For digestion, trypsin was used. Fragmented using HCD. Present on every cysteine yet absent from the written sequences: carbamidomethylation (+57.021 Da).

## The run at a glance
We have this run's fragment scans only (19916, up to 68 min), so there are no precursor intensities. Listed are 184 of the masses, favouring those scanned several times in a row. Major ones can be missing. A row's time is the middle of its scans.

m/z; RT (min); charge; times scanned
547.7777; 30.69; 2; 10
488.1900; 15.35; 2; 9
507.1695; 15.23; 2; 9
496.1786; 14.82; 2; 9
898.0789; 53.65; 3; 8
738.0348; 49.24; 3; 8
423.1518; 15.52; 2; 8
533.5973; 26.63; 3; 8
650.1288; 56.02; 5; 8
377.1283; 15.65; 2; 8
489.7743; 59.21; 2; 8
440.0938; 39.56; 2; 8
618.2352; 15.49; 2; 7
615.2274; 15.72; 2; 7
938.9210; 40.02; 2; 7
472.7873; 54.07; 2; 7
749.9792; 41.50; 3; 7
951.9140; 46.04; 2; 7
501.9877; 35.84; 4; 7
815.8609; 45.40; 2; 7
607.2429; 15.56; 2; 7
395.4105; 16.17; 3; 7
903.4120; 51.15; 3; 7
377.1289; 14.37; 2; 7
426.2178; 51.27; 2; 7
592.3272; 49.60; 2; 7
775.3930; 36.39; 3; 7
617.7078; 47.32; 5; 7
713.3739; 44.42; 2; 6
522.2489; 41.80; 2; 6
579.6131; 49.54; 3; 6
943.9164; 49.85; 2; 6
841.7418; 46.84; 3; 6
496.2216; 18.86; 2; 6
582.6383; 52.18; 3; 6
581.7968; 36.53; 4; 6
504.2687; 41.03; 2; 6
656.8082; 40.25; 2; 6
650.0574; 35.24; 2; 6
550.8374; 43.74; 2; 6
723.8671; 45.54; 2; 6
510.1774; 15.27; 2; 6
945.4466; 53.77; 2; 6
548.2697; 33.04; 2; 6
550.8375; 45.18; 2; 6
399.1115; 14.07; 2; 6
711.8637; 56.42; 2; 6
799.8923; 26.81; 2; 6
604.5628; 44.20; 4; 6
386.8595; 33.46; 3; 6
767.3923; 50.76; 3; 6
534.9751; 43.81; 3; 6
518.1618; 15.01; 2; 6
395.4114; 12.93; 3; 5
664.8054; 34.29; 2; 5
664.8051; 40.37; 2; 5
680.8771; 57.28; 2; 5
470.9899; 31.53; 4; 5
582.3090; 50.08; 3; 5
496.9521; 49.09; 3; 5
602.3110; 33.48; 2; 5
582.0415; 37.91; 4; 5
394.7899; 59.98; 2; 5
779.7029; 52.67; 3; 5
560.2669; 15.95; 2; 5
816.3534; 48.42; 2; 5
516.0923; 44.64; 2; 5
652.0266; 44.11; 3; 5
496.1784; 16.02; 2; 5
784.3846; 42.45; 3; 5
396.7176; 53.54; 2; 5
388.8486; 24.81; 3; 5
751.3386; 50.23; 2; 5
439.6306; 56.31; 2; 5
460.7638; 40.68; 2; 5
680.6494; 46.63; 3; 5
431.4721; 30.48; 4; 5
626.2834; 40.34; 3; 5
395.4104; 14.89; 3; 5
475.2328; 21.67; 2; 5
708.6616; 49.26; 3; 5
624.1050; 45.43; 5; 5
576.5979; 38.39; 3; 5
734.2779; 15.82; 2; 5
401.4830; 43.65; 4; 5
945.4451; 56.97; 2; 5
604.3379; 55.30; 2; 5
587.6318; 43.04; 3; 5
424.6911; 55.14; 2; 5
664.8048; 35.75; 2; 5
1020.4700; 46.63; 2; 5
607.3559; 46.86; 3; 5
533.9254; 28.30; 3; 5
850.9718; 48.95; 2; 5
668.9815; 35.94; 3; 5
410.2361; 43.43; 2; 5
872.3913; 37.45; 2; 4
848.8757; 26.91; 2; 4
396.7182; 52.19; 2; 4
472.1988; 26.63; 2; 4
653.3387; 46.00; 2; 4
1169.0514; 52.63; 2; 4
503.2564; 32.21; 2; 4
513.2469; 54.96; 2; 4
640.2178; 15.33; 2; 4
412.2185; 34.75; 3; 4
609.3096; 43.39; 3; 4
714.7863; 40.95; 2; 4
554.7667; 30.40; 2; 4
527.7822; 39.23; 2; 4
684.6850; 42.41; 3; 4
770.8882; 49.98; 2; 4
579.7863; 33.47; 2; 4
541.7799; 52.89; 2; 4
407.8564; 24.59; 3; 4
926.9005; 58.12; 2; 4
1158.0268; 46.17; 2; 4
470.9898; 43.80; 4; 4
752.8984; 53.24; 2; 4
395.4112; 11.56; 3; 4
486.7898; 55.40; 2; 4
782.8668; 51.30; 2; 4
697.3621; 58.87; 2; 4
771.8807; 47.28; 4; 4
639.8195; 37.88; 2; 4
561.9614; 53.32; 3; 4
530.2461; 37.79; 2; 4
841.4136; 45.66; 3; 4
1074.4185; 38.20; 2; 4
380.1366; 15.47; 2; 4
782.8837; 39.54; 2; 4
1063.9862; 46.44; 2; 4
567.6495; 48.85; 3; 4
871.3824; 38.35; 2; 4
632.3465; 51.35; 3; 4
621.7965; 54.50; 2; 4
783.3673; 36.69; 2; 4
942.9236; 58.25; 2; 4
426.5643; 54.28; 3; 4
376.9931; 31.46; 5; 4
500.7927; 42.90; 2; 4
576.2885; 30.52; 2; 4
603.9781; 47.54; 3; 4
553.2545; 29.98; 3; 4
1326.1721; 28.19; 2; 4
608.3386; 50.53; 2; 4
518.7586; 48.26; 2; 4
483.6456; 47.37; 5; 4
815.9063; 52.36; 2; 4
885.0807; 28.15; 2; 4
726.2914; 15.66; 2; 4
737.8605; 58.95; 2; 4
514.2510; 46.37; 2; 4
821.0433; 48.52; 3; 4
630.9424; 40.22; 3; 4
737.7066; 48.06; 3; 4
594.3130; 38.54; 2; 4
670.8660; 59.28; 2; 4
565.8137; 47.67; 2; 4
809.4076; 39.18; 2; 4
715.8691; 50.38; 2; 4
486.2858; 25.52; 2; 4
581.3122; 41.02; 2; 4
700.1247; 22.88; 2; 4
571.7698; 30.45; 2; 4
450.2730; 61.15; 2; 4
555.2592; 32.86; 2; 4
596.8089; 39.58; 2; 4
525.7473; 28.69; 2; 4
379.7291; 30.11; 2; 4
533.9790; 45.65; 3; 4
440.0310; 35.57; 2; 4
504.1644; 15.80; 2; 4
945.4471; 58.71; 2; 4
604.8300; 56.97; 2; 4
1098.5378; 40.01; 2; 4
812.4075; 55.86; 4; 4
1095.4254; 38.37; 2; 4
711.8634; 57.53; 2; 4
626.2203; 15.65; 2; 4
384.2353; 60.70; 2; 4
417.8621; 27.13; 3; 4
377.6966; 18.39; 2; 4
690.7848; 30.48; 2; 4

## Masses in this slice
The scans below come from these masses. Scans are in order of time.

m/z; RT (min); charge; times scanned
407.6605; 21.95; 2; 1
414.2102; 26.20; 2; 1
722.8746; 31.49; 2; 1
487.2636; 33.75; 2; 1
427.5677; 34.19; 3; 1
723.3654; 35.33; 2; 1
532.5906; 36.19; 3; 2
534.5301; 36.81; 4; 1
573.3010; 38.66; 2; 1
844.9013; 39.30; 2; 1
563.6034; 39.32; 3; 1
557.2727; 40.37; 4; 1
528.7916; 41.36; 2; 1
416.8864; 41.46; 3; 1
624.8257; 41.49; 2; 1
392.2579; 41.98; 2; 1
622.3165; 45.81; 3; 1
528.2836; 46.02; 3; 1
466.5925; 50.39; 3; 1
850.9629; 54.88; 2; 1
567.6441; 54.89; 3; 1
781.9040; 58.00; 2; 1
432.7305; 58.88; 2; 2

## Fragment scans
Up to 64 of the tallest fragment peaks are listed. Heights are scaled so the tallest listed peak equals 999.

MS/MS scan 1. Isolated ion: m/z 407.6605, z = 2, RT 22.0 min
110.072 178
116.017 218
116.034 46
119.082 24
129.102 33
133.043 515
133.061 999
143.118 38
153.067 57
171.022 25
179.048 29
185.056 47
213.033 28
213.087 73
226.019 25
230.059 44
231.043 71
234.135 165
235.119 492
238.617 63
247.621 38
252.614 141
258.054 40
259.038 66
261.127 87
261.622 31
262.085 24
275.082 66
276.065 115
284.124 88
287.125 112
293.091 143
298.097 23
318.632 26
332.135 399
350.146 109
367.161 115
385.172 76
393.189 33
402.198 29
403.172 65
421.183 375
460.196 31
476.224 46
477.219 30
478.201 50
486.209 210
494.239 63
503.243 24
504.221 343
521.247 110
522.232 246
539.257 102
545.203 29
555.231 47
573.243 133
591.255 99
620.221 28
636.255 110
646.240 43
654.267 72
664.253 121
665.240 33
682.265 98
Peaks accounted for:
133.06  y1
293.09  y2
235.12  b2
350.15  b3
421.18  b4
522.23  b5
261.62  b5++
682.27  b6
116.03  y1-NH3
275.08  y2-H2O
276.07  y2-NH3
332.14  b3-H2O
403.17  b4-H2O
504.22  b5-H2O
252.61  b5-H2O++
664.25  b6-H2O
393.19  a4
494.24  a5
654.27  a6
213.09  PD internal
262.09  TC internal
284.12  PDA internal
385.17  PDAT internal
545.20  PDATC internal
110.07  imm(H)
133.04  imm(C(cam))
Matches:
1. HPDATCN | high

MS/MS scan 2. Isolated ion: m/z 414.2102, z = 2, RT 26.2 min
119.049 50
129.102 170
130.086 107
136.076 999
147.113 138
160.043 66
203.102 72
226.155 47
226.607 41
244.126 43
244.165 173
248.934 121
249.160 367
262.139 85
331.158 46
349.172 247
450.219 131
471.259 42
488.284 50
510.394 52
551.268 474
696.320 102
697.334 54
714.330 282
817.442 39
Peaks accounted for:
147.11  y1
262.14  y2
349.17  y3
450.22  y4
551.27  y5
714.33  y6
129.10  y1-H2O
130.09  y1-NH3
244.13  y2-H2O
331.16  y3-H2O
696.32  y6-H2O
249.16  a2
203.10  TT internal
136.08  imm(Y)
Matches:
1. LYTTSDK | very high

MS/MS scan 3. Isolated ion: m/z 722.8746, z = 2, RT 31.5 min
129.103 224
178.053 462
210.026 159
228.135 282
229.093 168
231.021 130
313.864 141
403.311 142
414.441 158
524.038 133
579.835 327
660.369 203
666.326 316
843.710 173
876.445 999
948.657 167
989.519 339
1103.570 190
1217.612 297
Peaks accounted for:
660.37  y5
876.45  y7
989.52  y8
1103.57  y9
1217.61  y10
666.33  y11++
228.14  b2
129.10  y1-H2O
229.09  NN internal
Matches:
1. INNNLSEEDRLK | very high

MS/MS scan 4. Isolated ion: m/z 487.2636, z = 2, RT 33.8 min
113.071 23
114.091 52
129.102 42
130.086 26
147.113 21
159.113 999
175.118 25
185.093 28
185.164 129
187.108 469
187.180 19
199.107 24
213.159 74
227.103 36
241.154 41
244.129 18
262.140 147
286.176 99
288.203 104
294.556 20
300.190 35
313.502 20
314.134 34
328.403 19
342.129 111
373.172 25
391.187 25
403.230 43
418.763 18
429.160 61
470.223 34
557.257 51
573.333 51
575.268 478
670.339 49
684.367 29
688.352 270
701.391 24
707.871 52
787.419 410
Peaks accounted for:
147.11  y1
262.14  y2
391.19  y3
575.27  y5
688.35  y6
787.42  y7
187.11  b2
286.18  b3
129.10  y1-H2O
130.09  y1-NH3
244.13  y2-H2O
373.17  y3-H2O
470.22  y4-H2O
557.26  y5-H2O
670.34  y6-H2O
159.11  a2
185.09  SP internal
185.16  VL-CO internal
199.11  PE-CO internal
213.16  VL internal
227.10  PE internal
300.19  VLS internal
314.13  SPE internal
342.13  PED internal
429.16  SPED internal
Matches:
1. SVVLSPEDK | very high

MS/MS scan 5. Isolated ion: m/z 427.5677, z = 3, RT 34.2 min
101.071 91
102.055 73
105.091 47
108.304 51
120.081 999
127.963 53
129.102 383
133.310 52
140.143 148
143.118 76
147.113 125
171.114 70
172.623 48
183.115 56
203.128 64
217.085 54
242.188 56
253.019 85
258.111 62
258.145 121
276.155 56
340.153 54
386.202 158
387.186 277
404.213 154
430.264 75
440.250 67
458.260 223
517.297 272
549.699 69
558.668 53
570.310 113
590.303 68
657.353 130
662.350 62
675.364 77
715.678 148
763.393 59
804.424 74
Peaks accounted for:
147.11  y1
276.16  y2
404.21  y3
517.30  y4
675.36  y6
242.19  b2
458.26  b4
662.35  b6
763.39  b7
129.10  y1-H2O
258.15  y2-H2O
386.20  y3-H2O
387.19  y3-NH3
657.35  y6-H2O
804.42  y7-H2O
440.25  b4-H2O
430.26  a4
101.07  imm(Q)
102.06  imm(E)
120.08  imm(F)
Matches:
1. KLSEFGTIQEK at M+1 | very high

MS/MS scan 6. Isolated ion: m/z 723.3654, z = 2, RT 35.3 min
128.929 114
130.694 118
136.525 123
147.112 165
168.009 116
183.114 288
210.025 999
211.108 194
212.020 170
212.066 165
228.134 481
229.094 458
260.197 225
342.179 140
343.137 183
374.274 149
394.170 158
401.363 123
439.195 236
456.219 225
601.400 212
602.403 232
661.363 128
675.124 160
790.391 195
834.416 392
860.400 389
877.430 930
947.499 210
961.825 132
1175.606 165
Compared with scan 3, the neutral mass is about 0.98 Da heavier. Recurring here: that scan's b2. Moved by the same mass: that scan's y5 to 661.36, y7 to 877.43.
Peaks accounted for:
147.11  y1
260.20  y2
661.36  y5
790.39  y6
877.43  y7
228.13  b2
342.18  b3
456.22  b4
860.40  y7-NH3
211.11  b2-NH3
439.20  b4-NH3
229.09  NN internal
343.14  NNN internal
Matches:
1. INNNLSEEDR(+0.98)LK | high

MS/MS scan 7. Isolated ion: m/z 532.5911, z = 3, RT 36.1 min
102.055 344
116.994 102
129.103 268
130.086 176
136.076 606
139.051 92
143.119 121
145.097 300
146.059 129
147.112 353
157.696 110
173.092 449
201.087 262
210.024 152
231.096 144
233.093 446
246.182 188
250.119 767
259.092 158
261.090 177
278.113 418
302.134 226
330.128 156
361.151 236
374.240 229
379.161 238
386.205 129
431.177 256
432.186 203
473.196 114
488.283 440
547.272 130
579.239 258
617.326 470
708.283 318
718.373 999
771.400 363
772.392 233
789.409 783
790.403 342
Peaks accounted for:
147.11  y1
246.18  y2
374.24  y4
488.28  y5
617.33  y6
718.37  y7
789.41  y8
278.11  b2
379.16  b3
579.24  b5
708.28  b6
129.10  y1-H2O
130.09  y1-NH3
771.40  y8-H2O
386.21  y8-H2O++
261.09  b2-NH3
361.15  b3-H2O
432.19  b4-H2O
250.12  a2
145.10  TA-CO internal
173.09  TA internal
201.09  AE internal
231.10  TE internal
259.09  EE internal
302.13  TAE internal
330.13  AEE internal
431.18  TAEE internal
102.06  imm(E)
136.08  imm(Y)
Matches:
1. NYTAEEVATENGAVK | very high

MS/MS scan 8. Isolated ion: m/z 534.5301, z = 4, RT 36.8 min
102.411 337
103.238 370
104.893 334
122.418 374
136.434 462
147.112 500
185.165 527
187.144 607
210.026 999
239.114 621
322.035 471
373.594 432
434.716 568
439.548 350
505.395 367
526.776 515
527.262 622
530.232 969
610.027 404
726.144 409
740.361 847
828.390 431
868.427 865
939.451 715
Peaks accounted for:
147.11  y1
527.26  y4
740.36  y7
868.43  y9
434.72  y9++
939.45  y10
526.78  y11++
239.11  b2
530.23  b4
Matches:
1. THYQPSRIVLAGAGGVDHQK at M+1 | moderate
2. THYQ(+0.98)PSRIVLAGAGGVDHQK | very low
Either deamidation, or the instrument picked a heavier isotope.

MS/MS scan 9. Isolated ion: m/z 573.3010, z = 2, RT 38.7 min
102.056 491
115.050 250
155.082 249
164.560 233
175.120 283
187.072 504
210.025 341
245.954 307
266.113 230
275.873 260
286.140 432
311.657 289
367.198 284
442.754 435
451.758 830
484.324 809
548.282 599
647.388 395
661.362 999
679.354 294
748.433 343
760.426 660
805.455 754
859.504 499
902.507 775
Peaks accounted for:
175.12  y1
484.32  y4
647.39  y5
748.43  y6
805.46  y7
902.51  y8
451.76  y8++
115.05  b2
442.75  y8-H2O++
155.08  PG internal
187.07  GE internal
102.06  imm(E)
Matches:
1. GGEPGTYPLVR | very high

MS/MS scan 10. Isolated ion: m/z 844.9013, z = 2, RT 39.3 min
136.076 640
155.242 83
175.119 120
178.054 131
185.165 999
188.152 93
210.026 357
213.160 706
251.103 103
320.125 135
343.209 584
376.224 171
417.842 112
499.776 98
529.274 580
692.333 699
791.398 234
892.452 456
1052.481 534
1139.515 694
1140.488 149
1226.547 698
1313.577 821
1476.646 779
Peaks accounted for:
175.12  y1
343.21  y3
529.27  y5
692.33  y6
791.40  y7
892.45  y8
1052.48  y9
1139.52  y10
1226.55  y11
1313.58  y12
1476.65  y13
213.16  b2
376.22  b3
185.17  a2
251.10  YS internal
136.08  imm(Y)
Matches:
1. LVYSSSCTVYGEPAR | very high

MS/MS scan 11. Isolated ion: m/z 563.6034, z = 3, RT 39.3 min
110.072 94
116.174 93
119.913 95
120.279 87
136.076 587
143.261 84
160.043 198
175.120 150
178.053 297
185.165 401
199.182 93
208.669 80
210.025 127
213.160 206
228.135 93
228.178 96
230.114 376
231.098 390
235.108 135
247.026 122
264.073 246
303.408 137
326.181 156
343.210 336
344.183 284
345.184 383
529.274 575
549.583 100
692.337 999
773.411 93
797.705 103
The same neutral mass as scan 10, in a different charge state and at about the same time. The peaks in common include scan 10's b2, y1, y3, y5 and y6.
Peaks accounted for:
175.12  y1
343.21  y3
529.27  y5
692.34  y6
213.16  b2
326.18  y3-NH3
185.17  a2
136.08  imm(Y)
Matches:
1. LVYSSSCTVYGEPAR | high

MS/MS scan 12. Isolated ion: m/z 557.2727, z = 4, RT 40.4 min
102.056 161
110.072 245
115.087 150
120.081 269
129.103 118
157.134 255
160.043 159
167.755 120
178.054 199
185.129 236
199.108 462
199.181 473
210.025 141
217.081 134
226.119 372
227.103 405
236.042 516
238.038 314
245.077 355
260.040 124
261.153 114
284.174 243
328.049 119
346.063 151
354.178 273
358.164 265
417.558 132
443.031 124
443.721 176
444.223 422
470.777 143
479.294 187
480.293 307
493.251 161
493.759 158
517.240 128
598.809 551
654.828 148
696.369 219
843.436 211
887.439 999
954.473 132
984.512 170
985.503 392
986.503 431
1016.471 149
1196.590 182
Peaks accounted for:
284.17  y2
480.29  y4
696.37  y6
843.44  y7
598.81  y10++
185.13  b2
129.10  y1-H2O
954.47  y8-NH3
157.13  a2
354.18  PQQ internal
102.06  imm(E)
110.07  imm(H)
120.08  imm(F)
Matches:
1. LALNDDTASEPQQFSEPVHK | high

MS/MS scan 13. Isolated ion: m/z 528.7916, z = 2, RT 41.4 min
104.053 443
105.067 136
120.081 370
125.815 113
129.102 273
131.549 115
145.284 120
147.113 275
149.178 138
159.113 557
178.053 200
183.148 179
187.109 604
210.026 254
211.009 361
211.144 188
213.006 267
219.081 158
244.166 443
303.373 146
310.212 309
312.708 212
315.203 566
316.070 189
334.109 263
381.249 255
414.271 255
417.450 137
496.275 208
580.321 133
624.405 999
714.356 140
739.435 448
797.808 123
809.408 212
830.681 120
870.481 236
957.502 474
Peaks accounted for:
147.11  y1
244.17  y2
315.20  y3
414.27  y4
624.41  y6
312.71  y6++
739.44  y7
870.48  y8
957.50  y9
187.11  b2
129.10  y1-H2O
159.11  a2
183.15  PI-CO internal
211.14  PI internal
219.08  SM internal
310.21  PIV internal
334.11  SMD internal
381.25  PIVA internal
104.05  imm(M)
Matches:
1. VSMDPIVAPK | very high

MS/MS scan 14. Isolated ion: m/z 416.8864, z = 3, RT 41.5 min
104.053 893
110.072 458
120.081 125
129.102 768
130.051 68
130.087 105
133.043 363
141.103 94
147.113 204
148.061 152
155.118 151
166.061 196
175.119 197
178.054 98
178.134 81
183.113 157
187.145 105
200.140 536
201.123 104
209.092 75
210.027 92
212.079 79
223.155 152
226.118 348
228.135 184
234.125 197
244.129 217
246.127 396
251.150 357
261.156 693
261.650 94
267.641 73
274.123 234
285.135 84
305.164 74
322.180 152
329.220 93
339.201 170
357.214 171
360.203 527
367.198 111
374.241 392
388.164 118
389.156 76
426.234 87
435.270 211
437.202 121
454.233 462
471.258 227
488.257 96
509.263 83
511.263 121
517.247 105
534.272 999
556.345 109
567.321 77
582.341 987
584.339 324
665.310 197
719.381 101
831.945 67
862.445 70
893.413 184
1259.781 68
Peaks accounted for:
147.11  y1
261.16  y2
374.24  y3
534.27  y4
267.64  y4++
665.31  y5
893.41  y7
511.26  y8++
228.14  b2
471.26  b4
584.34  b5
129.10  y1-H2O
130.09  y1-NH3
244.13  y2-NH3
357.21  y3-NH3
517.25  y4-NH3
339.20  b3-NH3
454.23  b4-NH3
567.32  b5-NH3
200.14  a2
556.35  a5
246.13  CL-CO internal
274.12  CL internal
388.16  CLN internal
488.26  KDLM internal
104.05  imm(M)
133.04  imm(C(cam))
Matches:
1. NIKDLMCLNK | very high

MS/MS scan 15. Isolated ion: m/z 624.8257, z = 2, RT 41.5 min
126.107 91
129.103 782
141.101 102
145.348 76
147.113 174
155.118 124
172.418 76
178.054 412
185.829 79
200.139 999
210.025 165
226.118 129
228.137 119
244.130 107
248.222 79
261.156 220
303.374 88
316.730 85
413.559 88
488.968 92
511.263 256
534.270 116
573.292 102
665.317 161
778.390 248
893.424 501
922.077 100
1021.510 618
The same neutral mass as scan 14, at another charge and at about the same time. The peaks in common include scan 14's b2, y1, y2, y4, y5, y7 and y8++.
Peaks accounted for:
147.11  y1
261.16  y2
534.27  y4
665.32  y5
778.39  y6
893.42  y7
1021.51  y8
511.26  y8++
228.14  b2
129.10  y1-H2O
244.13  y2-NH3
200.14  a2
Matches:
1. NIKDLMCLNK | very high

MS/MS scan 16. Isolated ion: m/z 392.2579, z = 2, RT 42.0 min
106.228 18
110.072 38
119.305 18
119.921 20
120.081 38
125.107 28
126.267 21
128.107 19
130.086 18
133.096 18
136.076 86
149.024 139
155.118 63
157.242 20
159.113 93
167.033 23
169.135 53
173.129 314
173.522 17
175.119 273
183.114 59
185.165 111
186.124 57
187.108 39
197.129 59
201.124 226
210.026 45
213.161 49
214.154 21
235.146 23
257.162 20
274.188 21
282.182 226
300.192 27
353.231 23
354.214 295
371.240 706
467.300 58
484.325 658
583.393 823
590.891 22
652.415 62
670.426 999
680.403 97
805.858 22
Peaks accounted for:
175.12  y1
274.19  y2
371.24  y3
484.33  y4
583.39  y5
670.43  y6
201.12  b2
300.19  b3
257.16  y2-NH3
353.23  y3-H2O
354.21  y3-NH3
467.30  y4-NH3
652.42  y6-H2O
183.11  b2-H2O
282.18  b3-H2O
173.13  a2
159.11  SV-CO internal
169.14  PV-CO internal
185.17  VL-CO internal
187.11  SV internal
197.13  PV internal
213.16  VL internal
Matches:
1. LSVLPVR | very high

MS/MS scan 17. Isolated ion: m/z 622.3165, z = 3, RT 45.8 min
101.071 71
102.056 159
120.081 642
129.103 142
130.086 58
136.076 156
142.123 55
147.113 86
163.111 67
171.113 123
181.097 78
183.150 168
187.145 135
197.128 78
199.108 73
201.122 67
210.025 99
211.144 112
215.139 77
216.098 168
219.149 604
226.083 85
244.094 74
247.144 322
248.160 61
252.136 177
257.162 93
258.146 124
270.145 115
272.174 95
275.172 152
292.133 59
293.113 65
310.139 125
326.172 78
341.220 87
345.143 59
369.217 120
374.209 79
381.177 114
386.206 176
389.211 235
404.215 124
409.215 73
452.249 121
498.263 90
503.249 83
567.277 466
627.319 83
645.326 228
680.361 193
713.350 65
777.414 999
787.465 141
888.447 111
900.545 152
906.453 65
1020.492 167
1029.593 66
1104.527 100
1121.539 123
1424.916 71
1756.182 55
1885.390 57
Peaks accounted for:
147.11  y1
275.17  y2
404.22  y3
567.28  y4
680.36  y5
777.41  y6
389.21  y6++
906.45  y7
1020.49  y8
1121.54  y9
247.14  b2
645.33  b6
129.10  y1-H2O
130.09  y1-NH3
257.16  y2-H2O
258.15  y2-NH3
386.21  y3-H2O
888.45  y7-H2O
1104.53  y9-NH3
627.32  b6-H2O
219.15  a2
171.11  AV internal
181.10  PT-H2O internal
183.15  PL-CO internal
199.11  PT internal
201.12  VT internal
211.14  PL internal
216.10  TN internal
226.08  NE-H2O internal
244.09  NE internal
252.14  PTA-H2O internal
270.15  PTA internal
293.11  YE internal
326.17  VEP internal
345.14  TNE internal
369.22  PTAV internal
374.21  PLY internal
503.25  EPLY internal
101.07  imm(Q)
102.06  imm(E)
120.08  imm(F)
136.08  imm(Y)
Matches:
1. FVEPTAVTNEPLYEQK | very high

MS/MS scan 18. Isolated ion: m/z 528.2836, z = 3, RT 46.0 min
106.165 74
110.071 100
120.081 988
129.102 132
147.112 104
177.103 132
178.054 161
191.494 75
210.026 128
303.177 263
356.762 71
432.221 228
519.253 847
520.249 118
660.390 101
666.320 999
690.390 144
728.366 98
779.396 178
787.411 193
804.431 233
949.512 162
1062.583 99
Peaks accounted for:
303.18  y3
432.22  y4
519.25  y5
666.32  y6
779.40  y7
949.51  y9
1062.58  y10
804.43  b8
787.41  b8-NH3
110.07  imm(H)
120.08  imm(F)
Matches:
1. NPTAHLGLIFSEAGR | very high

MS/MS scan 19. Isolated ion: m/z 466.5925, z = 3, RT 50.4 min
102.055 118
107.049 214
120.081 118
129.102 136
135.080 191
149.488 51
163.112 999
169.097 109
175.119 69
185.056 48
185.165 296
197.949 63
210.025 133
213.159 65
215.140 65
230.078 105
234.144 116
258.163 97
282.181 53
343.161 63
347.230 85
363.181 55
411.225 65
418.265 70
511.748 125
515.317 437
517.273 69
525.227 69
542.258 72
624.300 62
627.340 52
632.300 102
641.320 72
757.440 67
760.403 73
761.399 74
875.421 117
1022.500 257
Peaks accounted for:
234.14  y2
347.23  y3
418.27  y4
515.32  y5
258.16  y5++
757.44  y7
230.08  b2
343.16  b3
542.26  b6
641.32  b7
129.10  y1-H2O
627.34  y6-NH3
525.23  b6-NH3
624.30  b7-NH3
282.18  PAI internal
411.23  LEPA internal
102.06  imm(E)
Matches:
1. DNLAAGVLEPAISK | very high

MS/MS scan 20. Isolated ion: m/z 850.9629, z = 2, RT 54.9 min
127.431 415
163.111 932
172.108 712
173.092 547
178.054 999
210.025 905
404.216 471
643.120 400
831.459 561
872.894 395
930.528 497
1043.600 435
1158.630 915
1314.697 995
Peaks accounted for:
404.22  y4
831.46  y8
930.53  y9
1043.60  y10
1158.63  y11
173.09  b2
Matches:
1. TAGRGVDLVLNSLAADK at M+1 | moderate

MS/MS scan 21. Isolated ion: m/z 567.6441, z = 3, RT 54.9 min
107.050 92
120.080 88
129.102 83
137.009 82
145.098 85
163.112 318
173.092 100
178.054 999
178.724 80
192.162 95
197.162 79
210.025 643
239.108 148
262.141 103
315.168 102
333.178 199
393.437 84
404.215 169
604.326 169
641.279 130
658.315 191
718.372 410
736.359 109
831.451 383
Peaks accounted for:
262.14  y2
333.18  y3
404.22  y4
604.33  y6
718.37  y7
831.45  y8
173.09  b2
129.10  y1-H2O
315.17  y3-H2O
145.10  a2
Matches:
1. TAGRGVDLVLNSLAADK at M+1 | moderate
2. TAGRGVDLVLN(+0.98)SLAADK | very low
Either deamidation, or the instrument picked a heavier isotope.

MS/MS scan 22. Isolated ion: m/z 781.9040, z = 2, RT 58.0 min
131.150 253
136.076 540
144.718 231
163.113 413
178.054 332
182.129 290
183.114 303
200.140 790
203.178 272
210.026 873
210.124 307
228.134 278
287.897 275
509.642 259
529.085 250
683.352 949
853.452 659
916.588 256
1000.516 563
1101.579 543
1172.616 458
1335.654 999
Peaks accounted for:
683.35  y5
853.45  y7
1000.52  y8
1101.58  y9
1172.62  y10
1335.65  y11
228.13  b2
210.12  b2-H2O
200.14  a2
136.08  imm(Y)
Matches:
1. QVYATFGIPFYTR | very high

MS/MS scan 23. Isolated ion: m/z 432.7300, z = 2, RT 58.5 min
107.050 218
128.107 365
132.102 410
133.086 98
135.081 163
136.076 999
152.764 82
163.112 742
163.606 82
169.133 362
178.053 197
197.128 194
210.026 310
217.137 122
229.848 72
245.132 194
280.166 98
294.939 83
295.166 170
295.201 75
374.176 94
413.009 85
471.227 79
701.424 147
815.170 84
Peaks accounted for:
132.10  y1
295.17  y2
245.13  b2
374.18  b3
471.23  b4
217.14  a2
136.08  imm(Y)
Matches:
1. LMEPVYL | very high

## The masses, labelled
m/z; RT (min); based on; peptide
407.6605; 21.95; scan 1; HPDATCN
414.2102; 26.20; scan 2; LYTTSDK
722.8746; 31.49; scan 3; INNNLSEEDRLK
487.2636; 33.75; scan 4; SVVLSPEDK
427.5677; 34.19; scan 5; KLSEFGTIQEK at M+1
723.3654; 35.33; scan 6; INNNLSEEDR(+0.98)LK
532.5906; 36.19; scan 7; NYTAEEVATENGAVK
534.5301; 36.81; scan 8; THYQPSRIVLAGAGGVDHQK at M+1 (uncertain)
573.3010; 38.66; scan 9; GGEPGTYPLVR
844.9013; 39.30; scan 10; LVYSSSCTVYGEPAR
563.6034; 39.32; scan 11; LVYSSSCTVYGEPAR
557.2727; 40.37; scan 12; LALNDDTASEPQQFSEPVHK
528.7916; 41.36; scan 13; VSMDPIVAPK
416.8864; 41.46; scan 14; NIKDLMCLNK
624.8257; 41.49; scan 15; NIKDLMCLNK
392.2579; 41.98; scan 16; LSVLPVR
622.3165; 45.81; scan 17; FVEPTAVTNEPLYEQK
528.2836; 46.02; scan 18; NPTAHLGLIFSEAGR
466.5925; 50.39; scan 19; DNLAAGVLEPAISK
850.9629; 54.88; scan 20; TAGRGVDLVLNSLAADK at M+1 (uncertain)
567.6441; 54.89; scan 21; TAGRGVDLVLNSLAADK at M+1 (uncertain)
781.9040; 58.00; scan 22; QVYATFGIPFYTR
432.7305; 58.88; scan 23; LMEPVYL